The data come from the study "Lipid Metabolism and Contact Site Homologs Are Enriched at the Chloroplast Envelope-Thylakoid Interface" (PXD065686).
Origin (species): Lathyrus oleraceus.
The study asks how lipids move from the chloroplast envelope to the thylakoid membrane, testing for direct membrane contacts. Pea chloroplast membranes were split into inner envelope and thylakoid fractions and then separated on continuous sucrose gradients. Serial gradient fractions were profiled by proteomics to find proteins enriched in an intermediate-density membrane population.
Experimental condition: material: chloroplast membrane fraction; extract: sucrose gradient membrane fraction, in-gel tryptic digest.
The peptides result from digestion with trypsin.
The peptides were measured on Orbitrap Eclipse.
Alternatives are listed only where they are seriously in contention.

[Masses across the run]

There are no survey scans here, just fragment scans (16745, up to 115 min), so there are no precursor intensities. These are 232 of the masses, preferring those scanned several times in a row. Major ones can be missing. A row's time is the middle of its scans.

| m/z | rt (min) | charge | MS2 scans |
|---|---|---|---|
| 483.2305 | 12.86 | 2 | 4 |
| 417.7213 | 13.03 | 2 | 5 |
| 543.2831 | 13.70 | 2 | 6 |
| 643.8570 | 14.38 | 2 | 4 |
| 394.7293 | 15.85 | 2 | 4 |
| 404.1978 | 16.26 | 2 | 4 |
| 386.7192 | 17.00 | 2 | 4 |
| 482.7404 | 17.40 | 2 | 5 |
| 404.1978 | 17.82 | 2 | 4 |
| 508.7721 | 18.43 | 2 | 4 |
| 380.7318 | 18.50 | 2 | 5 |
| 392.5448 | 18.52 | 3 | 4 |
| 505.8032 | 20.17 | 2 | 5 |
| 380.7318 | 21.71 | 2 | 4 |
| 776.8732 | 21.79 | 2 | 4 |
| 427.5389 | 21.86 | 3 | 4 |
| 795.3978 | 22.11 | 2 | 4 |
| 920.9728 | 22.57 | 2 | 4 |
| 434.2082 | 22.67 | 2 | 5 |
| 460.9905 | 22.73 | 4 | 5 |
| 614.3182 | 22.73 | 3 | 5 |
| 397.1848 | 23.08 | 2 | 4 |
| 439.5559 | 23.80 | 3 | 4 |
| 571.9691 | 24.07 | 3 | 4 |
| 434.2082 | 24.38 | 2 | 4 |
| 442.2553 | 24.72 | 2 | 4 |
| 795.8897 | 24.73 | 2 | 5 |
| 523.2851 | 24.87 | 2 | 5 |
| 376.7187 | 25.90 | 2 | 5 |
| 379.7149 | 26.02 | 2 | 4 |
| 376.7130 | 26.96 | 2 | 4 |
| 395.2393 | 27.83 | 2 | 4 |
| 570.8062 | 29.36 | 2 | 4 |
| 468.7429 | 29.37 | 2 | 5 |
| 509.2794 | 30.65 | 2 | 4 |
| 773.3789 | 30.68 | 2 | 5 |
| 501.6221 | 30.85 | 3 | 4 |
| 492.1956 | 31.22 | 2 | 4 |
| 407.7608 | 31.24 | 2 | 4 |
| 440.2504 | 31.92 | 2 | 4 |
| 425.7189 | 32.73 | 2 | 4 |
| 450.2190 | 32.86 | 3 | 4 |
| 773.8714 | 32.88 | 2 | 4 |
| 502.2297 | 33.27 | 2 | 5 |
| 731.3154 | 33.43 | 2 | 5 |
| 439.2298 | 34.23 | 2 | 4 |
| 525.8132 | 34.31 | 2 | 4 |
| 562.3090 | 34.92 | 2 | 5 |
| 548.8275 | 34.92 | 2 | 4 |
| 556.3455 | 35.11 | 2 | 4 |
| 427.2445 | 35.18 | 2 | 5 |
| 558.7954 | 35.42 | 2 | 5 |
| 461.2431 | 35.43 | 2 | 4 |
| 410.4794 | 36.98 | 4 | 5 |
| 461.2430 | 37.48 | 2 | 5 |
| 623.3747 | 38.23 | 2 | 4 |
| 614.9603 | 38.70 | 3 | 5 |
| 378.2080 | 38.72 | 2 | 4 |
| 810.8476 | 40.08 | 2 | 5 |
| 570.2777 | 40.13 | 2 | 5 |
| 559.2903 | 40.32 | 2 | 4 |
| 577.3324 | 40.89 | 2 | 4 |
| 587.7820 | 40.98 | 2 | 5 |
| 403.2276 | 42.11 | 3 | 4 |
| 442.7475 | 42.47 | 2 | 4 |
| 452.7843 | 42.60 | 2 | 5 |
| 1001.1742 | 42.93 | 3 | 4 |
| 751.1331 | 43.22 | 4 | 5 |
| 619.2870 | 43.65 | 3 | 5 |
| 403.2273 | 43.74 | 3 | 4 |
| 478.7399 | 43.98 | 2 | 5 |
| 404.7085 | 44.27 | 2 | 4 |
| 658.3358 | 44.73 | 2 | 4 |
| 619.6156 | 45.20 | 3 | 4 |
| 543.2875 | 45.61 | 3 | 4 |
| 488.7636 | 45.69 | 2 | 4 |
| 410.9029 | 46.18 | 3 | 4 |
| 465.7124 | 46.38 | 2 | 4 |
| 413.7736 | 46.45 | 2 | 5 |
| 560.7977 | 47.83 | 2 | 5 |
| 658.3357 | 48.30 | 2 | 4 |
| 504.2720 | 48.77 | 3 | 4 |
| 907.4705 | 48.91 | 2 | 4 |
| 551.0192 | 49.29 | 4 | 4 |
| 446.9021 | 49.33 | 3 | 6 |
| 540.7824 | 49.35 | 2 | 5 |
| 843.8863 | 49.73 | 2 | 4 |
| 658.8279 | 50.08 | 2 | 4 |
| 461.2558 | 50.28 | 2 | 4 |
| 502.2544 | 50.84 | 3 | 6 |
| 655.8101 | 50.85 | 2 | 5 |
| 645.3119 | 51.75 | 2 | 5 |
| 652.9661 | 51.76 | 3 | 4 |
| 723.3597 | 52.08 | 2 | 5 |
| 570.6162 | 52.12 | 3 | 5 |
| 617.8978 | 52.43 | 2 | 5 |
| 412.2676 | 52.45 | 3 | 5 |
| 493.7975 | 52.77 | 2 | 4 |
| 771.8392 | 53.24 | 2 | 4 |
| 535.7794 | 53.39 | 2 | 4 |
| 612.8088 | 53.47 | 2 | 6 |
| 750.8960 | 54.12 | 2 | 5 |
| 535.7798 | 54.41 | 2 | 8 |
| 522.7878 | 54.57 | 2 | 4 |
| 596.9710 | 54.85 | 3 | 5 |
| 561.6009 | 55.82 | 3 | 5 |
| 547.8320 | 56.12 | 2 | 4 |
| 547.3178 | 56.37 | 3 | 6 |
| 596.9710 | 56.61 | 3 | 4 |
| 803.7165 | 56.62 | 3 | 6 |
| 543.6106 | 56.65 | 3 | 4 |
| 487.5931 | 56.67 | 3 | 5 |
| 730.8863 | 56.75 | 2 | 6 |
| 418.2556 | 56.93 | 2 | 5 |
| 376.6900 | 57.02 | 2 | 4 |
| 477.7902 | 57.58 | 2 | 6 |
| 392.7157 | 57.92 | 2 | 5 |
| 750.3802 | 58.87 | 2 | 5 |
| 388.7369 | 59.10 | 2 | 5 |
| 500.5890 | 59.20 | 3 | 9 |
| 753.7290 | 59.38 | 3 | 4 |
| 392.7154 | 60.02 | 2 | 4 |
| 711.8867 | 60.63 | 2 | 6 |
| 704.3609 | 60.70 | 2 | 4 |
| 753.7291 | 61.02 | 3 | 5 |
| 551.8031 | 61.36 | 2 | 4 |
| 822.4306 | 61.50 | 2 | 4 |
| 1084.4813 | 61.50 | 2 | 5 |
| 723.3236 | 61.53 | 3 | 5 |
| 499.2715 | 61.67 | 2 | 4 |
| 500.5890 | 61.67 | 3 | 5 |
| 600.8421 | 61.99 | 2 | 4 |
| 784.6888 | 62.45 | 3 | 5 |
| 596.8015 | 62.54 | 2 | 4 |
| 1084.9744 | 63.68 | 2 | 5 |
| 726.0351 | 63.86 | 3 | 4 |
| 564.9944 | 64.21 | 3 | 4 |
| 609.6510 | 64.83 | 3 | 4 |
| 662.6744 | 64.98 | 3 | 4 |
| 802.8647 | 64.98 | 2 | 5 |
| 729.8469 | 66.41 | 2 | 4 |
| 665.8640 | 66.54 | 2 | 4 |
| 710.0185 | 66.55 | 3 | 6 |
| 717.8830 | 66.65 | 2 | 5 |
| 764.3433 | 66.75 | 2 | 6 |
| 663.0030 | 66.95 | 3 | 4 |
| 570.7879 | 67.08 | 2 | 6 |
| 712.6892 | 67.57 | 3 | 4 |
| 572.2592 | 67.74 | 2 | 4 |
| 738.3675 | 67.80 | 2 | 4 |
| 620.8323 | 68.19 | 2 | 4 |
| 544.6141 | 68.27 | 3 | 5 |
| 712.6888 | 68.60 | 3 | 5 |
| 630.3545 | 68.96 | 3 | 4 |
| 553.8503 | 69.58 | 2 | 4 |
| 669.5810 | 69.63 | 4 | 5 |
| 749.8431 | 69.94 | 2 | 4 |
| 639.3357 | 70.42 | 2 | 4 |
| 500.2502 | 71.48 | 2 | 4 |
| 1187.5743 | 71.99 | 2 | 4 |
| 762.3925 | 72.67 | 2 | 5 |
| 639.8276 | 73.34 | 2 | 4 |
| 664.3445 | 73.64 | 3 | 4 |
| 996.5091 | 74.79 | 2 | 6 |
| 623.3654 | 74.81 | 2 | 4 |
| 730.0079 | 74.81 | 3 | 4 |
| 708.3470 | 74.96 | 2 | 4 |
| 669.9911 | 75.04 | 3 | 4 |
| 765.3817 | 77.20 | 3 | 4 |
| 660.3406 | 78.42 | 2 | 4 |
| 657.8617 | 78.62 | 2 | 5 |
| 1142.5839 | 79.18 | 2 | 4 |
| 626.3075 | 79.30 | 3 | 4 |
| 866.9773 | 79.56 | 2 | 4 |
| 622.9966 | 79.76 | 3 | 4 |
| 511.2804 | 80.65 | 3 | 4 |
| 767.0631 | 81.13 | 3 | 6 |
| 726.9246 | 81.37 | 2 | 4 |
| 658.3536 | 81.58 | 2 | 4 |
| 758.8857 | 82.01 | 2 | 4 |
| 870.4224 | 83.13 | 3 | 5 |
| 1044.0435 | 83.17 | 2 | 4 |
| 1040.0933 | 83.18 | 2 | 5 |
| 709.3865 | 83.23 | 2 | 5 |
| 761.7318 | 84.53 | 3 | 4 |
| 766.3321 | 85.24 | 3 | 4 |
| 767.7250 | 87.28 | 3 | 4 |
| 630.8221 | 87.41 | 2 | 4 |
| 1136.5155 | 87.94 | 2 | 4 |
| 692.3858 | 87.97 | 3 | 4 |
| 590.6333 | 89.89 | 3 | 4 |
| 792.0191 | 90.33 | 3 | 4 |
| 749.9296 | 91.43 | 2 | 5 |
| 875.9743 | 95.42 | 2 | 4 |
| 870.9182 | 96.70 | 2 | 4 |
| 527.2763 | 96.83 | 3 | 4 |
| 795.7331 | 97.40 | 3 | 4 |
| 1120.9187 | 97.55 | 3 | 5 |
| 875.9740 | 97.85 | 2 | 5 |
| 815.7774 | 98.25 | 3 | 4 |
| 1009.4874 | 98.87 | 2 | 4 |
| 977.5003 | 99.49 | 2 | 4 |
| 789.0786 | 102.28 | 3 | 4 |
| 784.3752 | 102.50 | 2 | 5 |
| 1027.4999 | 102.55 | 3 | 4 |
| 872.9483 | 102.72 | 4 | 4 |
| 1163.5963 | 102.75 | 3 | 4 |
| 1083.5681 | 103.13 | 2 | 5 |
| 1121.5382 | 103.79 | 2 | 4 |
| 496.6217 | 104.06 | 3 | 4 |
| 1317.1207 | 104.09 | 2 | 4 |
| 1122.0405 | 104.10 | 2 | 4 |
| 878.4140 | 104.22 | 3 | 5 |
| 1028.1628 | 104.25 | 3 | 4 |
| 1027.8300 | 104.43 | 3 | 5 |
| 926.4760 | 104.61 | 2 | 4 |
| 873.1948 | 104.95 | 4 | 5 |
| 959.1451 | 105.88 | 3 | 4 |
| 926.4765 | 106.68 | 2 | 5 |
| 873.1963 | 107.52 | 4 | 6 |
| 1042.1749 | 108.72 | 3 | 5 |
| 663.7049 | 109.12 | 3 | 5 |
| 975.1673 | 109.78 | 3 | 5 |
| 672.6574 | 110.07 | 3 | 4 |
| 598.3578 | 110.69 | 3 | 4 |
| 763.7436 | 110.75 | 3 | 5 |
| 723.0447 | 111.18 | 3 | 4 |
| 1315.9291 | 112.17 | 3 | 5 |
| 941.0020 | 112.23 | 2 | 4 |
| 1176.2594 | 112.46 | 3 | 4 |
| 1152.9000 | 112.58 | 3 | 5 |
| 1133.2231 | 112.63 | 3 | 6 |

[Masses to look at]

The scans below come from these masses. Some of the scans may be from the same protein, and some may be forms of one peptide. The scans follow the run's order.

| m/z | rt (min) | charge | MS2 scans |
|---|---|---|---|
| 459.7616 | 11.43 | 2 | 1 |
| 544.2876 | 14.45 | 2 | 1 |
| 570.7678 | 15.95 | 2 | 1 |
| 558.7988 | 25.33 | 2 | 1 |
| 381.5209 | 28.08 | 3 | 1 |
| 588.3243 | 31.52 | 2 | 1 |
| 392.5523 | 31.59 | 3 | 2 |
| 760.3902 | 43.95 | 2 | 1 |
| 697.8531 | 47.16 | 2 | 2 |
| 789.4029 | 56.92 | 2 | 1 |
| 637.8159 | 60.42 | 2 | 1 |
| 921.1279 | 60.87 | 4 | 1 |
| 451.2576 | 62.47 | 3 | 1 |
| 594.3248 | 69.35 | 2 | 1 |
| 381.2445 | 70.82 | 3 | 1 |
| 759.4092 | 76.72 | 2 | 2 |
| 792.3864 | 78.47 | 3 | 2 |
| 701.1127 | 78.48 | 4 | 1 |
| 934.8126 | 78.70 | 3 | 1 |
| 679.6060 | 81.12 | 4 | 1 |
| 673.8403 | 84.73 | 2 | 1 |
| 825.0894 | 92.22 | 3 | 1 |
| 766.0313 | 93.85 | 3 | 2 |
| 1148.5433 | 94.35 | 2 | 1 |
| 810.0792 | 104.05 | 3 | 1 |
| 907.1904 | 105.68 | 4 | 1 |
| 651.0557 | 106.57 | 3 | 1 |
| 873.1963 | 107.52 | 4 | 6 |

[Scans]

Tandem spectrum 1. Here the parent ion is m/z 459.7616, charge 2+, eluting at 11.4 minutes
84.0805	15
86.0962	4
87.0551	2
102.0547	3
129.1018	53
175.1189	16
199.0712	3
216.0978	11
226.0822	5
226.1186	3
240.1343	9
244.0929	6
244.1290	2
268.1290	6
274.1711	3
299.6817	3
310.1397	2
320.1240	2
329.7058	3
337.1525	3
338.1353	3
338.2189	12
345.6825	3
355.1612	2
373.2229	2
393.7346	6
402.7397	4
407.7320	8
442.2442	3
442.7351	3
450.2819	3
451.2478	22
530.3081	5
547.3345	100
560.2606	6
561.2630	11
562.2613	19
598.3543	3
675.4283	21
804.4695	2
Sequence: NEKPFKR
Reliability: high, 99%
From: GYF domain-containing protein (KIW84_076767, A0A9D4VXE0)
Ions assigned:
y4 547.3345
precursor-NH3++ 451.2478
y5 675.4283
y1 175.1189
immonium K-NH3 84.0805
y5++ 338.2189
a2 216.0978
y6-H2O++ 393.7346
b2 244.0929
b2-H2O 226.0822
y4-NH3 530.3081
y6++ 402.7397
immonium E 102.0547
y5-NH3++ 329.7058
y3 450.2819
y4++ 274.1711
b4-H2O++ 226.1186
y6 804.4695
a1 87.0551
internal-KPF 373.2229
b3-NH3 355.1612

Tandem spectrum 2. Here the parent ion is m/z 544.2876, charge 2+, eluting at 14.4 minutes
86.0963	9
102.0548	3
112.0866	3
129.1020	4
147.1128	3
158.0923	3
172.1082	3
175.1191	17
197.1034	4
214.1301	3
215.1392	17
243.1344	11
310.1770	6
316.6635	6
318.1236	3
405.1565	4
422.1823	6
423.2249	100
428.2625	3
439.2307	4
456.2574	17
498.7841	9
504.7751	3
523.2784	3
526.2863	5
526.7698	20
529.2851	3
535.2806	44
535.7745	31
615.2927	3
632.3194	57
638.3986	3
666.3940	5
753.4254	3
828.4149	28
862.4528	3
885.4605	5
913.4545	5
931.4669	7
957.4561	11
Sequence: LEGRPISC[Carbamidomethyl]R
Reliability: high, 99%
From: Zeaxanthin epoxidase, chloroplastic (KIW84_042651, A0A9D4XFT2)
Ions assigned:
y7++ 423.2249
y5 632.3194
precursor-H2O++ 535.2806
precursor-NH3++ 535.7745
y7-NH3 828.4149
y1 175.1191
a2 215.1392
b4 456.2574
b2 243.1344
y8-NH3 957.4561
immonium L/I 86.0963
y3 422.1823
y5++ 316.6635
b8 913.4545
a8 885.4605
b6 666.3940
y3-NH3 405.1565
b4-NH3 439.2307
y5-NH3 615.2927
b7 753.4254
internal-GR 214.1301
immonium R-NH3 112.0866
a6 638.3986
y1-NH3 158.0923
a4 428.2625
y2-NH3 318.1236
immonium E 102.0548

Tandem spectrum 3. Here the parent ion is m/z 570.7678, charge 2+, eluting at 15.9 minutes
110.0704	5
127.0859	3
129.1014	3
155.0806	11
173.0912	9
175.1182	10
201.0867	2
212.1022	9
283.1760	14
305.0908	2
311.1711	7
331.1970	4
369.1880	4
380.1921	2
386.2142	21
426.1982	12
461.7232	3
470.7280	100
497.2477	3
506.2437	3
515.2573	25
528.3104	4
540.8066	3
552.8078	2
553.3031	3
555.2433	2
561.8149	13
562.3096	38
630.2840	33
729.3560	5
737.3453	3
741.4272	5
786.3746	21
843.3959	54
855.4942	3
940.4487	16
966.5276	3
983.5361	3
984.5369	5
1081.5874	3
Sequence: EAPGGVDEPNR
Reliability: high, 99%
From: Zeaxanthin epoxidase, chloroplastic (KIW84_042651, A0A9D4XFT2)
Ions assigned:
y9++ 470.7280
y8 843.3959
y5 630.2840
y4 515.2573
y7 786.3746
y3 386.2142
y9 940.4487
internal-PGGVD 426.1982
internal-PG 155.0806
y1 175.1182
internal-PN 212.1022
a2 173.0912
internal-PGGV 311.1711
y6 729.3560
y3-NH3 369.1880
internal-PG-CO 127.0859
y9-H2O++ 461.7232
y4-H2O 497.2477
y10++ 506.2437
internal-PGGVDE 555.2433
b2 201.0867

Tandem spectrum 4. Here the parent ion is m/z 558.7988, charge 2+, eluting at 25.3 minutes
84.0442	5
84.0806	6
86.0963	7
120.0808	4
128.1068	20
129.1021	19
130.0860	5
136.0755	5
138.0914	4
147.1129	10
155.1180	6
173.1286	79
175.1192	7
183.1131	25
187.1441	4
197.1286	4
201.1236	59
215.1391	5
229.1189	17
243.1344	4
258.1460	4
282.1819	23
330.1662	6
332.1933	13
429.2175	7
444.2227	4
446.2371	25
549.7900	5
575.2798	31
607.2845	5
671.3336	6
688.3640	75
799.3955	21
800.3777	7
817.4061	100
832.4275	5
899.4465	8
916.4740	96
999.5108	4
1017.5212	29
Sequence: VTVELENGQK
Reliability: high, 99%
From: Zeaxanthin epoxidase, chloroplastic (KIW84_042651, A0A9D4XFT2)
Ions assigned:
y7 817.4061
y8 916.4740
a2 173.1286
y6 688.3640
b2 201.1236
y5 575.2798
y9 1017.5212
b2-H2O 183.1131
y4 446.2371
b3-H2O 282.1819
y7-H2O 799.3955
y1-H2O 129.1021
internal-VE 229.1189
y3 332.1933
y1 147.1129
y8-NH3 899.4465
immonium L/I 86.0963
y7-NH3 800.3777
immonium K-NH3 84.0806
y6-NH3 671.3336
internal-TVE 330.1662
internal-EL-CO 215.1391
y1-NH3 130.0860
precursor-H2O++ 549.7900
immonium E-H2O 84.0442
internal-EL 243.1344
y2-NH3 258.1460
y9-H2O 999.5108

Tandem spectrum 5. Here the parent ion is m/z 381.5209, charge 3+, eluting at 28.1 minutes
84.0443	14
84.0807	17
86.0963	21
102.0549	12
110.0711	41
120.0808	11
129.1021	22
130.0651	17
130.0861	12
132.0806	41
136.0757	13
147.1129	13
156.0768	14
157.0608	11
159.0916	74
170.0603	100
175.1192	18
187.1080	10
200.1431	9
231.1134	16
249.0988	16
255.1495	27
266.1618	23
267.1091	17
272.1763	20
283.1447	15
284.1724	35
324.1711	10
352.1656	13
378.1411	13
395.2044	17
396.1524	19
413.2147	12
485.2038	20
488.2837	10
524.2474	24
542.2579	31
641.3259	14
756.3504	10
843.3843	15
Sequence: WLSDVEEHK
Reliability: high, 99%
From: NAD(P)H-quinone oxidoreductase subunit N, chloroplastic (KIW84_054178, A0A9D4WTQ9)
Ions assigned:
immonium W 159.0916
immonium H 110.0711
y2 284.1724
y4 542.2579
y4-H2O 524.2474
y2-H2O 266.1618
y1-H2O 129.1021
immonium L/I 86.0963
a2 272.1763
internal-EEH 396.1524
immonium K-NH3 84.0807
internal-EH 267.1091
y3-H2O 395.2044
internal-EH-H2O 249.0988
y7 843.3843
immonium E-H2O 84.0443
y5 641.3259
y1 147.1129
internal-EEH-H2O 378.1411
y3 413.2147
immonium E 102.0549
y1-NH3 130.0861
y6 756.3504

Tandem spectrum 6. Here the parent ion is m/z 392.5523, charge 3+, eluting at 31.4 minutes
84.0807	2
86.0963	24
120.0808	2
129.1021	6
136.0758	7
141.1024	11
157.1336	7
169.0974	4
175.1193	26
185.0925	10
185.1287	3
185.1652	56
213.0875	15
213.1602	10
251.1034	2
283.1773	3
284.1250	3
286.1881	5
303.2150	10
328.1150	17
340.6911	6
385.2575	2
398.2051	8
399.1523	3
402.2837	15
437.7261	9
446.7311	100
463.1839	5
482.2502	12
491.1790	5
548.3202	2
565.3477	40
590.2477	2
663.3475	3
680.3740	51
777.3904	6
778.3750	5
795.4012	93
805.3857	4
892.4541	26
Sequence: VIAPDDYVKR
Reliability: high, 99%
From: peptidylprolyl isomerase (KIW84_046351, A0A9D4XLM0)
Ions assigned:
y7++ 446.7311
y6 795.4012
a2 185.1652
y5 680.3740
y4 565.3477
y7 892.4541
y1 175.1193
immonium L/I 86.0963
internal-PDD 328.1150
internal-PD 213.0875
y3 402.2837
y8++ 482.2502
internal-AP-CO 141.1024
y2 303.2150
b2 213.1602
internal-PD-CO 185.0925
y7-H2O++ 437.7261
y6++ 398.2051
immonium Y 136.0758
internal-IA-CO 157.1336
y6-H2O 777.3904
y5++ 340.6911
y2-NH3 286.1881
internal-PDDY 491.1790
y6-NH3 778.3750
internal-AP 169.0974
y5-NH3 663.3475
y4++ 283.1773
internal-APDD 399.1523
internal-IA 185.1287
internal-APD 284.1250
y4-NH3 548.3202
internal-PDDYV 590.2477
immonium K-NH3 84.0807
y3-NH3 385.2575

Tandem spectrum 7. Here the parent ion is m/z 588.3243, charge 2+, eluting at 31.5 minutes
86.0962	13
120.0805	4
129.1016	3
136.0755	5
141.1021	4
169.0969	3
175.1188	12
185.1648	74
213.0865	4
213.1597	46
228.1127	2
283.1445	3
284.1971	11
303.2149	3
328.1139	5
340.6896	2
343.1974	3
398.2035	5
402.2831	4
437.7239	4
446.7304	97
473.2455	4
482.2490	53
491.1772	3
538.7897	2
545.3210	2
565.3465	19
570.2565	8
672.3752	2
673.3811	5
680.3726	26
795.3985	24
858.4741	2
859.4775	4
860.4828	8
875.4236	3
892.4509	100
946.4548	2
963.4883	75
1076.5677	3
The same neutral mass as scan 6, at another charge and at about the same time. Shared peaks include that scan's y4, y5, y5++, y6, y6++, y7, y7++ and y8++.
Sequence: VIAPDDYVKR
Reliability: high, 99%
From: peptidylprolyl isomerase (KIW84_046351, A0A9D4XLM0)
Ions assigned:
y7 892.4509
y7++ 446.7304
y8 963.4883
a2 185.1648
y8++ 482.2490
b2 213.1597
y5 680.3726
y6 795.3985
y4 565.3465
immonium L/I 86.0962
y1 175.1188
b3 284.1971
y6++ 398.2035
immonium Y 136.0755
internal-PDD 328.1139
internal-PD 213.0865
y7-H2O++ 437.7239
internal-AP-CO 141.1021
y3 402.2831
y8-H2O++ 473.2455
y9 1076.5677
y7-NH3 875.4236
internal-PDDY 491.1772
y2 303.2149
internal-AP 169.0969
y9++ 538.7897
y8-NH3 946.4548
y5++ 340.6896

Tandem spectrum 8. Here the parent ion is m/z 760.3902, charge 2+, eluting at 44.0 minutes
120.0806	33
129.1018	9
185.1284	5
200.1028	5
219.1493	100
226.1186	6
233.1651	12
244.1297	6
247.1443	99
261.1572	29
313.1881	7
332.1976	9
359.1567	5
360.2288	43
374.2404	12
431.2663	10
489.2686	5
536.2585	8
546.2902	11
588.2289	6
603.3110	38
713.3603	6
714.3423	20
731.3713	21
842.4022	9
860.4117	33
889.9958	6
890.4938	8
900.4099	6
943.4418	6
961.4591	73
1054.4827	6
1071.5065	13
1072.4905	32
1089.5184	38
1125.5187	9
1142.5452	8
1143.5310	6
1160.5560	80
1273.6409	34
Sequence: VFLAQTEQGGDINK
Reliability: high, 99%
From: Rieske domain-containing protein (KIW84_074573, A0A9D4VT61)
Ions assigned:
a2 219.1493
b2 247.1443
y11 1160.5560
y9 961.4591
b3 360.2288
y6 603.3110
y10 1089.5184
y12 1273.6409
immonium F 120.0806
y8 860.4117
y10-NH3 1072.4905
y2 261.1572
y7 731.3713
y7-NH3 714.3423
y10-H2O 1071.5065
y3 374.2404
y5 546.2902
b4 431.2663
y1-H2O 129.1018
internal-FLA 332.1976
y8-H2O 842.4022
y11-H2O 1142.5452
y10-H2O++ 536.2585
internal-LAQ 313.1881
y7-H2O 713.3603
y9-H2O 943.4418
y11-NH3 1143.5310
y2-NH3 244.1297
internal-LA 185.1284
internal-AQ 200.1028
internal-QTE 359.1567
y4 489.2686

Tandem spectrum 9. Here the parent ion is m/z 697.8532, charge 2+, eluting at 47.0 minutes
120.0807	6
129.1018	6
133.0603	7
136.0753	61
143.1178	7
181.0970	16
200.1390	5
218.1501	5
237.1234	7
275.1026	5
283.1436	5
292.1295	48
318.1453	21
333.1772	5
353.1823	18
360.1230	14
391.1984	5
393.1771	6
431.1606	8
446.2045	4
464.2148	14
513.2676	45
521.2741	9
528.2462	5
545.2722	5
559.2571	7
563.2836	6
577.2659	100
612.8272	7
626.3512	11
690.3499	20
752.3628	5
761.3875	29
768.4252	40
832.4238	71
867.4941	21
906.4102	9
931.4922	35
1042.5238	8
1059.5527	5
Sequence: ATYQVAALPM[Oxidation]DAK
Reliability: high, 99%
From: Uncharacterized protein (KIW84_054967, A0A9D5AJ66)
Ions assigned:
y5 577.2659
y8 832.4238
immonium Y 136.0753
internal-YQ 292.1295
y5-CH4SO 513.2676
y8-CH4SO 768.4252
y9 931.4922
y7 761.3875
b3-H2O 318.1453
y9-CH4SO 867.4941
y6 690.3499
b4 464.2148
internal-PM[Oxidation]D 360.1230
y6-CH4SO 626.3512
y10-H2O++ 521.2741
internal-PM[Oxidation]DA 431.1606
y10-NH3 1042.5238
y5-H2O 559.2571
b5 563.2836
internal-TYQ 393.1771
y1-H2O 129.1018
y2 218.1501
y10 1059.5527
internal-YQV 391.1984
y3 333.1772
b5-H2O 545.2722
y2-H2O 200.1390
b4-H2O 446.2045

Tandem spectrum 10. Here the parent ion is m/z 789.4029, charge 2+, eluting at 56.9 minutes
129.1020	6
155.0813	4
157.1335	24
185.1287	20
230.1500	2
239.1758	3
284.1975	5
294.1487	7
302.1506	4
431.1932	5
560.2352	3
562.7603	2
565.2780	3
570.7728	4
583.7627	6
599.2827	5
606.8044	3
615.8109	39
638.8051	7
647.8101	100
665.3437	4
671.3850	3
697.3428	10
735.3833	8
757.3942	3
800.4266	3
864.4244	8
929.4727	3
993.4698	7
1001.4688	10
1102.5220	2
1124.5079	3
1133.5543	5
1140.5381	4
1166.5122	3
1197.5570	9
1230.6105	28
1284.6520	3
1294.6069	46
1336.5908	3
Sequence: ALVPGFEEGIRDM[Oxidation]K
Reliability: high, 99%
From: peptidylprolyl isomerase (KIW84_046351, A0A9D4XLM0)
Ions assigned:
y11++ 647.8101
y11 1294.6069
y11-CH4SO++ 615.8109
y11-CH4SO 1230.6105
a2 157.1335
b2 185.1287
y12++ 697.3428
y10 1197.5570
y7 864.4244
y6 735.3833
y8 993.4698
y2 294.1487
y11-H2O++ 638.8051
y1-H2O 129.1020
internal-PGFE 431.1932
y10-CH4SO 1133.5543
y10++ 599.2827
b3 284.1975
y9 1140.5381
internal-PG 155.0813
internal-PGF 302.1506
y12-CH4SO++ 665.3437
y9++ 570.7728
y8-CH4SO 929.4727
y7-CH4SO 800.4266
y6-CH4SO 671.3850
internal-PGFEE 560.2352
b12 1284.6520
y4 565.2780
y2-CH4SO 230.1500

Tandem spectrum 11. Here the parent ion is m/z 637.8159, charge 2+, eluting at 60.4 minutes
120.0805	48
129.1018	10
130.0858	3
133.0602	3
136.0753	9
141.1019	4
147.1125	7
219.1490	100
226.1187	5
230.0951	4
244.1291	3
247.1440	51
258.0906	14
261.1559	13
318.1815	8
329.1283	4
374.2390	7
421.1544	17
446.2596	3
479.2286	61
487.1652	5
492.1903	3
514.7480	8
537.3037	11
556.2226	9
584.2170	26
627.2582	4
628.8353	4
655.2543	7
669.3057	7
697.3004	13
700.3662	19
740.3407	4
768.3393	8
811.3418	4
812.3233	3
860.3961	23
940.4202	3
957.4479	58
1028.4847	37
Sequence: FVAPC[Carbamidomethyl]YYINK
Reliability: high, 99%
From: Rieske domain-containing protein (KIW84_074573, A0A9D4VT61)
Ions assigned:
a2 219.1490
y7++ 479.2286
y7 957.4479
b2 247.1440
immonium F 120.0805
y8 1028.4847
internal-PC[Carbamidomethyl]YY 584.2170
y6 860.3961
y5 700.3662
internal-PC[Carbamidomethyl]Y 421.1544
internal-PC[Carbamidomethyl] 258.0906
y2 261.1559
internal-PC[Carbamidomethyl]YYI 697.3004
y4 537.3037
y1-H2O 129.1018
immonium Y 136.0753
b3 318.1815
y8++ 514.7480
y3 374.2390
y1 147.1125
internal-C[Carbamidomethyl]YY 487.1652
internal-PC[Carbamidomethyl]YYIN 811.3418
internal-PC[Carbamidomethyl]-CO 230.0951
internal-APC[Carbamidomethyl] 329.1283
y2-NH3 244.1291
internal-APC[Carbamidomethyl]Y 492.1903
y7-NH3 940.4202
y1-NH3 130.0858

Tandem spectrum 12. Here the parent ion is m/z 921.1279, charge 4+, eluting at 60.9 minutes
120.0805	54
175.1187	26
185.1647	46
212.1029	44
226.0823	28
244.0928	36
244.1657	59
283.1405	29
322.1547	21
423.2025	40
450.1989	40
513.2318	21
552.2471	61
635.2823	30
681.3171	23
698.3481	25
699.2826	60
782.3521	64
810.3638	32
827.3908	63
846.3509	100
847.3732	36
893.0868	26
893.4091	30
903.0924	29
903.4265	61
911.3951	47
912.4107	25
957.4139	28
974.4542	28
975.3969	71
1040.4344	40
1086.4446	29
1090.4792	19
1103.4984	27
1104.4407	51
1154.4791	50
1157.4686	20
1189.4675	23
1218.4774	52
Sequence: VLNENQEFESNPNATEQEM[Oxidation]NENEEFMETM[Dioxidation]R
Reliability: very low, 20%
Next best: VLNENQEFESNPNATEQEM[Oxidation]NENEEFM[Dioxidation]ETMR - very low, 20%
From: GYF domain-containing protein (KIW84_076767, A0A9D4VXE0), if the peptide is right
Ions assigned (first sequence):
y6 846.3509
y7 975.3969
b7 827.3908
y5 699.2826
immonium F 120.0805
y9 1218.4774
y8 1104.4407
a2 185.1647
internal-NP 212.1029
internal-NE 244.0928
b7-NH3 810.3638
internal-PNA 283.1405
b8 974.4542
internal-NE-H2O 226.0823
b9 1103.4984
y1 175.1187
b6 698.3481
y19++ 1189.4675
b6-NH3 681.3171
internal-PNATE 513.2318
y19-CH4SO++ 1157.4686

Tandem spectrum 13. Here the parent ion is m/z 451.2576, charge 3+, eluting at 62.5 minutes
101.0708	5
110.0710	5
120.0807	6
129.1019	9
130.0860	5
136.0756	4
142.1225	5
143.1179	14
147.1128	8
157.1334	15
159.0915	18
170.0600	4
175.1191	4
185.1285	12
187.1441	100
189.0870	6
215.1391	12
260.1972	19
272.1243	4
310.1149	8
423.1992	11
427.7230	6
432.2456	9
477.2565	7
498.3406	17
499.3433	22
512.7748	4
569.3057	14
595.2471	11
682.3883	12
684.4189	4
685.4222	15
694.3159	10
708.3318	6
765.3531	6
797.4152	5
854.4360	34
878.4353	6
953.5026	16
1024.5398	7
Sequence: TILAVGDLHGDLK
Reliability: high, 99%
From: Glycosylated integral ER membrane protein (KIW84_021765, A0A9D5B5S7)
Ions assigned:
a2 187.1441
y8 854.4360
y2 260.1972
y9 953.5026
internal-LA-CO 157.1334
y5 569.3057
b2 215.1391
internal-LA 185.1285
y6 682.3883
internal-GDLH 423.1992
y4 432.2456
y1-H2O 129.1019
y1 147.1128
internal-HGD 310.1149
y10 1024.5398
y9++ 477.2565
y8++ 427.7230
y7 797.4152
y1-NH3 130.0860
immonium H 110.0710
y10++ 512.7748
internal-VGD 272.1243

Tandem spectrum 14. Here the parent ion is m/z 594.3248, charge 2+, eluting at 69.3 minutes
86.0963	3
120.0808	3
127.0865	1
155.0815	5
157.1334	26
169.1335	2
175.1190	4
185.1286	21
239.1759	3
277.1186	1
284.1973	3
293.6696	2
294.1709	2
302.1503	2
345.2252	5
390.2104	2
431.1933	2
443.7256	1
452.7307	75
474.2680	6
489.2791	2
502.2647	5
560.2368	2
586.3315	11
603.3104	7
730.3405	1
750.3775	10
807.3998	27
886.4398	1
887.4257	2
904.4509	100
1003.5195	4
Compared with scan 10, the neutral mass is about 390.16 Da lighter. Shared peaks include scan 10's b2 and b3. Moved by the same mass: that scan's y4 to 175.1190 (y1 here), y6 to 345.2252 (y3 here), y7 to 474.2680 (y4 here), y8 to 603.3104 (y5 here), y9 to 750.3775 (y6 here).
Sequence: ALVPGFEEGIR
Reliability: high, 99%
From: peptidylprolyl isomerase (KIW84_046351, A0A9D4XLM0)
Ions assigned:
y8 904.4509
y8++ 452.7307
y7 807.3998
a2 157.1334
b2 185.1286
y6 750.3775
y5 603.3104
y4 474.2680
internal-PG 155.0815
y3 345.2252
y9++ 502.2647
y1 175.1190
y9 1003.5195
b3 284.1973
immonium L/I 86.0963
immonium F 120.0808
y8-NH3 887.4257
internal-PGF 302.1503
internal-PGFE 431.1933
internal-PGFEE 560.2368
y8-H2O++ 443.7256
internal-PG-CO 127.0865
y8-H2O 886.4398
internal-FE 277.1186

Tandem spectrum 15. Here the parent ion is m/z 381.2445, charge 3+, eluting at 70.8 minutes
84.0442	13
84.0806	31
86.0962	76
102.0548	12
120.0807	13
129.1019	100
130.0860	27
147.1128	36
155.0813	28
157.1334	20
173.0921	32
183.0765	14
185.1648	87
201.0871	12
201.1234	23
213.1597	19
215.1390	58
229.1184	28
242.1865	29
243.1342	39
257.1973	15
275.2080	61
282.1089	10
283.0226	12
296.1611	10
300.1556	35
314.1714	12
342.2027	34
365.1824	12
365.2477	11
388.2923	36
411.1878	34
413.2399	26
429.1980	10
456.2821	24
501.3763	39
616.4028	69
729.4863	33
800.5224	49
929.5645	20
Sequence: VLEALDLLKK
Reliability: high, 99%
From: Small ribosomal subunit protein bS20c (KIW84_044232, A0A9D5AVR1)
Ions assigned:
y1-H2O 129.1019
a2 185.1648
immonium L/I 86.0962
y5 616.4028
y2 275.2080
internal-LE-CO 215.1390
y7 800.5224
internal-LE 243.1342
y4 501.3763
y1 147.1128
y3 388.2923
internal-ALD 300.1556
b3 342.2027
y6 729.4863
internal-EA-CO 173.0921
immonium K-NH3 84.0806
internal-LK 242.1865
internal-LD 229.1184
y1-NH3 130.0860
b4 413.2399
y8-H2O++ 456.2821
internal-LD-CO 201.1234
y8 929.5645
b2 213.1597
y2-H2O 257.1973
internal-EA-H2O 183.0765
immonium E-H2O 84.0442
internal-EA 201.0871
internal-LEA 314.1714
immonium E 102.0548
y6++ 365.2477
internal-EALD 429.1980
internal-LEA-H2O 296.1611

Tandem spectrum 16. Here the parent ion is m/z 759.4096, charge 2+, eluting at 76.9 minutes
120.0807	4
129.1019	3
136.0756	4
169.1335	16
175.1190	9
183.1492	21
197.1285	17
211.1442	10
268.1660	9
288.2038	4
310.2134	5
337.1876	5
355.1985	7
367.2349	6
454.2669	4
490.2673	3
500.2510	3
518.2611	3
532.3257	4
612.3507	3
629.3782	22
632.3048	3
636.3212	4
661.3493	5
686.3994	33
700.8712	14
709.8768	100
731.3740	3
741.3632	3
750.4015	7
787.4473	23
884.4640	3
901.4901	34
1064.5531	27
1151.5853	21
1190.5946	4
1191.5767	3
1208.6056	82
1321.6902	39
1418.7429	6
Sequence: VPLGSYNTGPPFLR
Reliability: high, 99%
From: GYF domain-containing protein (KIW84_076767, A0A9D4VXE0)
Ions assigned:
y13++ 709.8768
y11 1208.6056
y12 1321.6902
y8 901.4901
y6 686.3994
y9 1064.5531
y7 787.4473
y5 629.3782
y10 1151.5853
internal-PL-CO 183.1492
b2 197.1285
a2 169.1335
y13-H2O++ 700.8712
internal-PL 211.1442
y1 175.1190
internal-PLG 268.1660
precursor-H2O++ 750.4015
internal-PLGS 355.1985
b4 367.2349
y13 1418.7429
b3 310.2134
y12++ 661.3493
immonium Y 136.0756
y4 532.3257
y2 288.2038
immonium F 120.0807
y11-H2O 1190.5946
b5 454.2669
y11-NH3 1191.5767
internal-PLGSYN 632.3048
y8-NH3 884.4640
internal-PLGSY 518.2611
b7 731.3740
y5-NH3 612.3507

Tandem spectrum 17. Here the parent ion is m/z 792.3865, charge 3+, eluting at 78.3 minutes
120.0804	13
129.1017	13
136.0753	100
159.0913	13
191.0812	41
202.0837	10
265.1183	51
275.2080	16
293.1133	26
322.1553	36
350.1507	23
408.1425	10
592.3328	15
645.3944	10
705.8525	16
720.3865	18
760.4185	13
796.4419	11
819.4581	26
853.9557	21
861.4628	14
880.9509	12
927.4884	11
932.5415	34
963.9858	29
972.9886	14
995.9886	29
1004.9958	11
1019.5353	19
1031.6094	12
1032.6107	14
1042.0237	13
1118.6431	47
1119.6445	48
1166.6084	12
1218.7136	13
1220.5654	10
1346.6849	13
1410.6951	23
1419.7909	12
Sequence: not identified
A peptide near this m/z would explain some peaks: YEDNFDATSNVSVLVQTTDKK/3 at m/z 792.05, with y2 275.2080, b2 293.1133, b3 408.1425, y5 592.3328, y6 720.3865, y7 819.4581, y8 932.5415, y9 1031.6094, y10 1118.6431

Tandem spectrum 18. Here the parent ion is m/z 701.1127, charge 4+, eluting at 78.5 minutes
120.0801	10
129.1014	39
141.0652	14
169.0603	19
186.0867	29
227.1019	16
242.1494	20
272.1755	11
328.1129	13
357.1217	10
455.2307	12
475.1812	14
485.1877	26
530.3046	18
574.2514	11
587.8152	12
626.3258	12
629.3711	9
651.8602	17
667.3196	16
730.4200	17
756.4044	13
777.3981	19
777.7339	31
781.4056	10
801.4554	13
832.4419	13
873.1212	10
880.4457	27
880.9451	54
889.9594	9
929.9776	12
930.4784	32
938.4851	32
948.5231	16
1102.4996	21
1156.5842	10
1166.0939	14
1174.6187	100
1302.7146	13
Sequence: ANASKPPM[Oxidation]LPDDFVKPEFATVNIQR
Reliability: high, 99%
From: Rieske domain-containing protein (KIW84_074573, A0A9D4VT61)
Ions assigned:
y10 1174.6187
y15-H2O++ 880.9451
y16++ 938.4851
y20+++ iso1 777.7339
b2 186.0867
internal-IQ 242.1494
y20+++ 777.3981
b2-NH3 169.0603
y4 530.3046
y6 730.4200
y11++ 651.8602
internal-PE 227.1019
y8 948.5231
internal-PDDF 475.1812
y14++ 832.4419
y7 801.4554
internal-PDD 328.1129
y11 1302.7146
y10++ 587.8152
internal-PPM[Oxidation]L 455.2307
internal-PDDFV 574.2514
y20-H2O++ 1156.5842
immonium F 120.0801
y15++ 889.9594
y5 629.3711

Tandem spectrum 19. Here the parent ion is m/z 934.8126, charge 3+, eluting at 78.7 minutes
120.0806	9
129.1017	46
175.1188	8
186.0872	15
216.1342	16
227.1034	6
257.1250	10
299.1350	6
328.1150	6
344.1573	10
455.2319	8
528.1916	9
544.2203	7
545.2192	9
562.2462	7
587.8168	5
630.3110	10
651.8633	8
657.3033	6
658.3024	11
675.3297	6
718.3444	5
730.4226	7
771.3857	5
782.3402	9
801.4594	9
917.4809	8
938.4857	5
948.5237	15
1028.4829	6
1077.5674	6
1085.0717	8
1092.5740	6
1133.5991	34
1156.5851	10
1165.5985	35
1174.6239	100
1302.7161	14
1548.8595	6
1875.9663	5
Sequence: ANASKPPM[Oxidation]LPDDFVKPEFATVNIQR picked at isotope +1
Reliability: high, 98%
From: Rieske domain-containing protein (KIW84_074573, A0A9D4VT61)
Ions assigned:
y10 1174.6239
y20++ 1165.5985
y20-CH4SO++ 1133.5991
internal-SK 216.1342
b2 186.0872
y8 948.5237
y11 1302.7161
y20-H2O++ 1156.5851
b3 257.1250
b4 344.1573
immonium F 120.0806
y7 801.4594
internal-PPM[Oxidation]L 455.2319
y1 175.1188
y11++ 651.8633
y6 730.4226
y13 1548.8595
internal-PE 227.1034
internal-PDD 328.1150
y9 1077.5674
y16 1875.9663
y10++ 587.8168
y16++ 938.4857

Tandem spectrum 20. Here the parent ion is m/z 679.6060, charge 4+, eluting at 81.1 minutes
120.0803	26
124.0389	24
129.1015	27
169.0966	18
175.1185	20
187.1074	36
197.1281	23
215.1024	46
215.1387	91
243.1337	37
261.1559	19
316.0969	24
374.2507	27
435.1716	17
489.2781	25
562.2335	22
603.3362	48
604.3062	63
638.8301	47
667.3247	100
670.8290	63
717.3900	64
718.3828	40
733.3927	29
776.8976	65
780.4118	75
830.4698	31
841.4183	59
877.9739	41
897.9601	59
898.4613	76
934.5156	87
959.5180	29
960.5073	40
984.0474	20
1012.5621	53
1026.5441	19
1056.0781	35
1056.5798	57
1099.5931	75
Sequence: VDVGM[Oxidation]SSGVLNSRPEVLEIIDDKAR
Reliability: high, 99%
From: Glycosylated integral ER membrane protein (KIW84_021765, A0A9D5B5S7)
Ions assigned:
y16++ 934.5156
y20++ 1099.5931
y6 717.3900
y5 604.3062
y19++ iso1 1056.5798
y18++ 1012.5621
b2 215.1024
y15++ 877.9739
a2 187.1074
y19++ 1056.0781
y7 830.4698
y20+++ 733.3927
y8 959.5180
y3 374.2507
y4 489.2781
y17++ 984.0474
y1 175.1185

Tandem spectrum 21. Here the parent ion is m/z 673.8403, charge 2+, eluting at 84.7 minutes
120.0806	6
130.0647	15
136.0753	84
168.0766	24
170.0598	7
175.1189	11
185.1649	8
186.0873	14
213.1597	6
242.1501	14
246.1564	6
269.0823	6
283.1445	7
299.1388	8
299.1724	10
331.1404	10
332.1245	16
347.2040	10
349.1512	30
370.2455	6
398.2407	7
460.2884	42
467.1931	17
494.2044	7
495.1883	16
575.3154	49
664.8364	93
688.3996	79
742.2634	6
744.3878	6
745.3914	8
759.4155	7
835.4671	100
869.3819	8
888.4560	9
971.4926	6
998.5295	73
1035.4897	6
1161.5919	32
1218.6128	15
Sequence: QGYYFLDLTAR
Reliability: high, 99%
From: NAD(P)H-quinone oxidoreductase subunit N, chloroplastic (KIW84_054178, A0A9D4WTQ9)
Ions assigned:
y7 835.4671
precursor-H2O++ 664.8364
immonium Y 136.0753
y6 688.3996
y8 998.5295
y5 575.3154
y4 460.2884
y9 1161.5919
b3 349.1512
b2-H2O 168.0766
b4-NH3 495.1883
b3-NH3 332.1245
y10 1218.6128
b2 186.0873
y1 175.1189
b3-H2O 331.1404
y3 347.2040
b7-H2O 869.3819
b4-H2O 494.2044
immonium F 120.0806
y2 246.1564

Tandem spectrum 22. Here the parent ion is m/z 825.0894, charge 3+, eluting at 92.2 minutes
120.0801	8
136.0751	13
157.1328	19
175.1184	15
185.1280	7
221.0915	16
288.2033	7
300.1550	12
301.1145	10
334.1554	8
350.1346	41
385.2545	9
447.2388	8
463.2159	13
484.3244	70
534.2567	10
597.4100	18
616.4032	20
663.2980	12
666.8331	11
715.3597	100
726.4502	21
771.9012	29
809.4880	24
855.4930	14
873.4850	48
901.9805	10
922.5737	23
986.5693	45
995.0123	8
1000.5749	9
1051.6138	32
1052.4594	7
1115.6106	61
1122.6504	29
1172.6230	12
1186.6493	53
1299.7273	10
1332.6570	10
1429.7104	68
Sequence: AINGEWFLLPC[Carbamidomethyl]GDETGLSKPIR
Reliability: high, 99%
From: Zeaxanthin epoxidase, chloroplastic (KIW84_042651, A0A9D4XFT2)
Ions assigned:
y13++ 715.3597
y13 1429.7104
y10 1115.6106
y14++ 771.9012
a2 157.1328
y1 175.1184
y11 1172.6230
y12++ 666.8331
y16++ 901.9805
y12 1332.6570
internal-NGE 301.1145
y3 385.2545
y9 1000.5749
y17++ 995.0123
internal-WF 334.1554
internal-WFL 447.2388
immonium F 120.0801
b2 185.1280
y2 288.2033
Looks chimeric with: YGELAEIM[Oxidation]EIPVLR/2 at m/z 824.93, with b2 221.0915, b3 350.1346, b4 463.2159, y4 484.3244, b5 534.2567, y5 597.4100, b6 663.2980, y6 726.4502, y7 873.4850, y8 986.5693, b9 1052.4594, y10 1186.6493, y11 1299.7273

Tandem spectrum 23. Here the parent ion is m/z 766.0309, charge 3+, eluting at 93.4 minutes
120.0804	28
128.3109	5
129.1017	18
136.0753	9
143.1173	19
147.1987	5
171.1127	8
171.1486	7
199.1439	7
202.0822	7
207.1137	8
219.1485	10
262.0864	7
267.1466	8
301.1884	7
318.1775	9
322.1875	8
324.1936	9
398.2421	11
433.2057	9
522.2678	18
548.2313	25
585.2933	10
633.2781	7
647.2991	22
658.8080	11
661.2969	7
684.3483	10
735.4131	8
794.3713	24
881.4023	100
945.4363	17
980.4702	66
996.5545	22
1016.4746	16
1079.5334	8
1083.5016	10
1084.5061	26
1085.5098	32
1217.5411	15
Sequence: AVGEDIVM[Oxidation]NASNVVSFVDDGNK
Reliability: high, 99%
From: Zeaxanthin epoxidase, chloroplastic (KIW84_042651, A0A9D4XFT2)
Ions assigned:
y8 881.4023
y9 980.4702
b11-H2O 1085.5098
immonium F 120.0804
y5 548.2313
y7 794.3713
y6 647.2991
a2 143.1173
y1-H2O 129.1017
b9 945.4363
b10 1016.4746
b12 1217.5411
b7 684.3483
b6 585.2933
y4 433.2057
y3 318.1775
b2 171.1127
y10 1079.5334
internal-VV 199.1439
internal-M[Oxidation]N 262.0864
internal-SN 202.0822
internal-VV-CO 171.1486

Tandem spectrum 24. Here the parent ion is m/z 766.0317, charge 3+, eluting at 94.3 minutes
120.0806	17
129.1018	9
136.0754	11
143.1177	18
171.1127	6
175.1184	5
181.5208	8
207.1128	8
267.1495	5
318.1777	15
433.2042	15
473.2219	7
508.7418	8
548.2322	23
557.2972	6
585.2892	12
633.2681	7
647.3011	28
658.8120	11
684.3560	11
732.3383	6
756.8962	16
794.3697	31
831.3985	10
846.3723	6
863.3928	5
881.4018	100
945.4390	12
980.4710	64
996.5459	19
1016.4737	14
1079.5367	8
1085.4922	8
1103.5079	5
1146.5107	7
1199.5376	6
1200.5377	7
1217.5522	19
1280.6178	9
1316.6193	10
The same precursor as scan 23. The peaks in common include that scan's y3, y4, y5, y6, y7, y8, y9 and y10.
Sequence: AVGEDIVM[Oxidation]NASNVVSFVDDGNK
Reliability: high, 99%
From: Zeaxanthin epoxidase, chloroplastic (KIW84_042651, A0A9D4XFT2)
Ions assigned:
y8 881.4018
y9 980.4710
y7 794.3697
y6 647.3011
y5 548.2322
b12 1217.5522
a2 143.1177
immonium F 120.0806
y3 318.1777
y4 433.2042
b10 1016.4737
b9 945.4390
b6 585.2892
b7 684.3560
b8 831.3985
b13 1316.6193
y1-H2O 129.1018
y12 1280.6178
y10 1079.5367
b11-H2O 1085.4922
b12-H2O iso1 1200.5377
b12-H2O 1199.5376
b2 171.1127
a6 557.2972
b11 1103.5079
y8-H2O 863.3928

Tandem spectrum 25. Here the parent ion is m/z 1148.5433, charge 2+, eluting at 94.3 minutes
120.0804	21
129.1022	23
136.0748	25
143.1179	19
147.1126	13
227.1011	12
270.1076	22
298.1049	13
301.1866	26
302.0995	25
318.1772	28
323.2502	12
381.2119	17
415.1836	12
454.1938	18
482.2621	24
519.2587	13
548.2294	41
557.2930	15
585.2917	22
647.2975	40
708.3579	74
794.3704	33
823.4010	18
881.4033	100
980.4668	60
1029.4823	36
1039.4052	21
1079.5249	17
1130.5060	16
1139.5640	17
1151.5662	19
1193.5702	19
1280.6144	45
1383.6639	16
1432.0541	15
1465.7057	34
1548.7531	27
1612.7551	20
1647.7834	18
Same neutral mass as scan 23, in a different charge state. Recurring here: that scan's b6, y3, y5, y6, y7, y8, y9 and y10.
Sequence: AVGEDIVM[Oxidation]NASNVVSFVDDGNK
Reliability: high, 99%
From: Zeaxanthin epoxidase, chloroplastic (KIW84_042651, A0A9D4XFT2)
Ions assigned:
y8 881.4033
y9 980.4668
y12 1280.6144
y5 548.2294
y6 647.2975
y14 1465.7057
y7 794.3704
y3 318.1772
internal-GED 302.0995
y1-H2O 129.1022
b6 585.2917
immonium F 120.0804
y15 1612.7551
a2 143.1179
y11 1193.5702
b5-H2O 454.1938
y10 1079.5249
a6 557.2930
y1 147.1126
internal-GEDI 415.1836

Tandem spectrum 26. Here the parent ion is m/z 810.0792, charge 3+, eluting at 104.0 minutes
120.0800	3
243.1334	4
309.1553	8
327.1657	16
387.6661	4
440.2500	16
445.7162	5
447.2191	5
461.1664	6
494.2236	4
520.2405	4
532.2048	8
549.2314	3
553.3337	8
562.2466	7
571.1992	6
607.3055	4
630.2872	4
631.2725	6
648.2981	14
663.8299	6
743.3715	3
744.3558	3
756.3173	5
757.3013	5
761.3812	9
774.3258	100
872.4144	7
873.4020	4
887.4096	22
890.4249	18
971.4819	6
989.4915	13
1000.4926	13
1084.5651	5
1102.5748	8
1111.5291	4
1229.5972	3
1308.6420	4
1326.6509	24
Sequence: QYADAVIEVLPTQLIPDDNEGK
Reliability: high, 99%
From: Phosphoribulokinase (KIW84_024088, A0A9D4YIG8)
Ions assigned:
y7 774.3258
y12 1326.6509
y8 887.4096
b8 890.4249
internal-PTQ 327.1657
internal-LPTQ 440.2500
b6 648.2981
b9 989.4915
y9 1000.4926
b7 761.3812
internal-PTQ-H2O 309.1553
internal-PTQLI 553.3337
b5-NH3 532.2048
b10 1102.5748
y5 562.2466
b8-H2O 872.4144
b6-NH3 631.2725
b9-H2O 971.4819
b4-NH3 461.1664
y12++ 663.8299
internal-PDDNE 571.1992
y7-NH3 757.3013
y7-H2O 756.3173
b10-H2O 1084.5651
y4 447.2191
y7++ 387.6661
b8-NH3 873.4020
internal-IE 243.1334
b6-H2O 630.2872
y12-H2O 1308.6420
y10-NH3 1111.5291
y11 1229.5972
b5 549.2314
b7-H2O 743.3715
b7-NH3 744.3558

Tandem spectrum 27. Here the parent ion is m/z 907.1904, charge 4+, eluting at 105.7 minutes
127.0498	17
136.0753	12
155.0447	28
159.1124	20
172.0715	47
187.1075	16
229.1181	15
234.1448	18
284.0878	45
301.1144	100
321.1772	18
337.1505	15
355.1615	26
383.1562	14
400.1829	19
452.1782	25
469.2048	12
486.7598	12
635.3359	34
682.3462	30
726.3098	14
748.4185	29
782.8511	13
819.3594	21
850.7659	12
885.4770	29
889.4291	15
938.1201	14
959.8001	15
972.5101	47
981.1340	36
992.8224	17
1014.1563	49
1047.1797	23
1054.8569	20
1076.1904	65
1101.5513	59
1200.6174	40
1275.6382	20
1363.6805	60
Sequence: GNEVSVVEM[Oxidation]DGQFDRLDELIYVESHLSNLSSK
Reliability: high, 99%
From: Phosphoribulokinase (KIW84_024088, A0A9D4YIG8)
Ions assigned:
b3 301.1144
y28+++ 1076.1904
y12 1363.6805
y10 1101.5513
y26+++ 1014.1563
b2 172.0715
y9 972.5101
b3-NH3 284.0878
y11 1200.6174
y25+++ 981.1340
y6 635.3359
y12++ 682.3462
y7 748.4185
y8 885.4770
b2-NH3 155.0447
y27+++ 1047.1797
internal-VS-CO 159.1124
y22++ 1275.6382
b4 400.1829
y2 234.1448
y3 321.1772
internal-VS 187.1075
internal-EV 229.1181
b4-NH3 383.1562
y24+++ 938.1201
b5-H2O 469.2048
immonium Y 136.0753
y22+++ 850.7659
y9++ 486.7598

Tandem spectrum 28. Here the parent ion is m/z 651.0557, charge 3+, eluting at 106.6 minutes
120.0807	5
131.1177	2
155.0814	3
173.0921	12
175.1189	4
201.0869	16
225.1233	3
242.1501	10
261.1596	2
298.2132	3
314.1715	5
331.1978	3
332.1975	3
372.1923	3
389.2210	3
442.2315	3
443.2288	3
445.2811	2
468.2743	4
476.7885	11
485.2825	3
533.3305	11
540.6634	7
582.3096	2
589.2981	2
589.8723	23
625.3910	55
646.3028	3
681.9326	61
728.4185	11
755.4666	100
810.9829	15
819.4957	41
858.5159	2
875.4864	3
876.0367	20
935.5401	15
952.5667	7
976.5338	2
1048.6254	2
Sequence: AELQFLALLPTLRPNVR
Reliability: high, 99%
From: NAD(P)H-quinone oxidoreductase subunit N, chloroplastic (KIW84_054178, A0A9D4WTQ9)
Ions assigned:
y13++ 755.4666
y12++ 681.9326
y11++ 625.3910
y14++ 819.4957
y10++ 589.8723
y15++ 876.0367
b2 201.0869
y8-NH3 935.5401
y14-NH3++ 810.9829
a2 173.0921
y8++ 476.7885
y9++ 533.3305
internal-LQ 242.1501
y8 952.5667
b3 314.1715
immonium F 120.0807
y1 175.1189
y8-NH3++ 468.2743
internal-FLA 332.1975
internal-LQF 389.2210
b4 442.2315
internal-LAL 298.2132
y4 485.2825
b5 589.2981
y9-NH3 1048.6254
internal-FL 261.1596
internal-FLAL 445.2811

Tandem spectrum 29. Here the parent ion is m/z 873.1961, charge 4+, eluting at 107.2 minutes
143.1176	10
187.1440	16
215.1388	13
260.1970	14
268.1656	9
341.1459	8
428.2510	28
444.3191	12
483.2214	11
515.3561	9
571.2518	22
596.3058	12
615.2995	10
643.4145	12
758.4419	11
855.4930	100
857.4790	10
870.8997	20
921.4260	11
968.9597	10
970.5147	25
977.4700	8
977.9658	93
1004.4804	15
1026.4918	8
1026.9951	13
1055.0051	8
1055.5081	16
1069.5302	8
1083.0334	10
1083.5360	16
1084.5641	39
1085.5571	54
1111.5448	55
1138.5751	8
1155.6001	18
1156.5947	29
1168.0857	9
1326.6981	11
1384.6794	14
Sequence: no reliable match

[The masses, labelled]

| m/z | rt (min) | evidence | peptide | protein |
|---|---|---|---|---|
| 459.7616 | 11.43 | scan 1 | NEKPFKR | GYF domain-containing protein (A0A9D4VXE0) |
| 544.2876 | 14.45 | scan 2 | LEGRPISC[Carbamidomethyl]R | Zeaxanthin epoxidase, chloroplastic (A0A9D4XFT2) |
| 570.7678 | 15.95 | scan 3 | EAPGGVDEPNR | Zeaxanthin epoxidase, chloroplastic (A0A9D4XFT2) |
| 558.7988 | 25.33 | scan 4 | VTVELENGQK | Zeaxanthin epoxidase, chloroplastic (A0A9D4XFT2) |
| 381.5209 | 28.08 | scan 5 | WLSDVEEHK | NAD(P)H-quinone oxidoreductase subunit N, chloroplastic (A0A9D4WTQ9) |
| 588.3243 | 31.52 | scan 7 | VIAPDDYVKR | peptidylprolyl isomerase (A0A9D4XLM0) |
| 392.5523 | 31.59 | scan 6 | VIAPDDYVKR | peptidylprolyl isomerase (A0A9D4XLM0) |
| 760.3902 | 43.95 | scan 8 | VFLAQTEQGGDINK | Rieske domain-containing protein (A0A9D4VT61) |
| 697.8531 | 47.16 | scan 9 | ATYQVAALPM[Oxidation]DAK | Uncharacterized protein (A0A9D5AJ66) |
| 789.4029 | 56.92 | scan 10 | ALVPGFEEGIRDM[Oxidation]K | peptidylprolyl isomerase (A0A9D4XLM0) |
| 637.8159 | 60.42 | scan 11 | FVAPC[Carbamidomethyl]YYINK | Rieske domain-containing protein (A0A9D4VT61) |
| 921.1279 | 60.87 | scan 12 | VLNENQEFESNPNATEQEM[Oxidation]NENEEFMETM[Dioxidation]R (only a guess) | GYF domain-containing protein (A0A9D4VXE0), if the peptide is right |
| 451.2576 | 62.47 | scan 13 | TILAVGDLHGDLK | Glycosylated integral ER membrane protein (A0A9D5B5S7) |
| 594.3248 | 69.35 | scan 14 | ALVPGFEEGIR | peptidylprolyl isomerase (A0A9D4XLM0) |
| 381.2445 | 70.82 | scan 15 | VLEALDLLKK | Small ribosomal subunit protein bS20c (A0A9D5AVR1) |
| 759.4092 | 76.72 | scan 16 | VPLGSYNTGPPFLR | GYF domain-containing protein (A0A9D4VXE0) |
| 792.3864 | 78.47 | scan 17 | unknown | - |
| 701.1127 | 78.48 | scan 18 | ANASKPPM[Oxidation]LPDDFVKPEFATVNIQR | Rieske domain-containing protein (A0A9D4VT61) |
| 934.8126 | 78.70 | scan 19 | ANASKPPM[Oxidation]LPDDFVKPEFATVNIQR picked at isotope +1 | Rieske domain-containing protein (A0A9D4VT61) |
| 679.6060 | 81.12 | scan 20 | VDVGM[Oxidation]SSGVLNSRPEVLEIIDDKAR | Glycosylated integral ER membrane protein (A0A9D5B5S7) |
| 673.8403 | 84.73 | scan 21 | QGYYFLDLTAR | NAD(P)H-quinone oxidoreductase subunit N, chloroplastic (A0A9D4WTQ9) |
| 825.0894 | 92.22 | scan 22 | AINGEWFLLPC[Carbamidomethyl]GDETGLSKPIR | Zeaxanthin epoxidase, chloroplastic (A0A9D4XFT2) |
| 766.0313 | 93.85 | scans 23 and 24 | AVGEDIVM[Oxidation]NASNVVSFVDDGNK | Zeaxanthin epoxidase, chloroplastic (A0A9D4XFT2) |
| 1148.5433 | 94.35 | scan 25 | AVGEDIVM[Oxidation]NASNVVSFVDDGNK | Zeaxanthin epoxidase, chloroplastic (A0A9D4XFT2) |
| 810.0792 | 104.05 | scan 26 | QYADAVIEVLPTQLIPDDNEGK | Phosphoribulokinase (A0A9D4YIG8) |
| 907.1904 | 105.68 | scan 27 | GNEVSVVEM[Oxidation]DGQFDRLDELIYVESHLSNLSSK | Phosphoribulokinase (A0A9D4YIG8) |
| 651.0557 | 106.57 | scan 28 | AELQFLALLPTLRPNVR | NAD(P)H-quinone oxidoreductase subunit N, chloroplastic (A0A9D4WTQ9) |
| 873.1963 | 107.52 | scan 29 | unknown | - |

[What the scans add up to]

- Scans 1 and 16: 2 peptides of GYF domain-containing protein (KIW84_076767, A0A9D4VXE0). These scans cover residues 183-189 and 460-473 of its 544 residues. Scan 12 may belong here too.
- Scans 2, 3, 4, 22, 23, 24 and 25: 5 peptides of Zeaxanthin epoxidase, chloroplastic (KIW84_042651, A0A9D4XFT2). These scans cover residues 203-234, 312-322, 499-507 and 529-550 of its 664 residues.
- Scans 5, 21 and 28: 3 peptides of NAD(P)H-quinone oxidoreductase subunit N, chloroplastic (KIW84_054178, A0A9D4WTQ9). These scans cover residues 96-104, 127-137 and 198-214 of its 242 residues.
- Scans 6, 7, 10 and 14: 3 peptides of peptidylprolyl isomerase (KIW84_046351, A0A9D4XLM0). These scans cover residues 122-131 and 186-199 of its 254 residues.
- Scans 8, 11, 18 and 19: 3 peptides of Rieske domain-containing protein (KIW84_074573, A0A9D4VT61). These scans cover residues 215-239, 301-310 and 391-404 of its 538 residues.
- Scans 13 and 20: 2 peptides of Glycosylated integral ER membrane protein (KIW84_021765, A0A9D5B5S7). These scans cover residues 73-85 and 362-386 of its 404 residues.
- Scans 26 and 27: 2 peptides of Phosphoribulokinase (KIW84_024088, A0A9D4YIG8). These scans cover residues 250-271 and 325-356 of its 410 residues.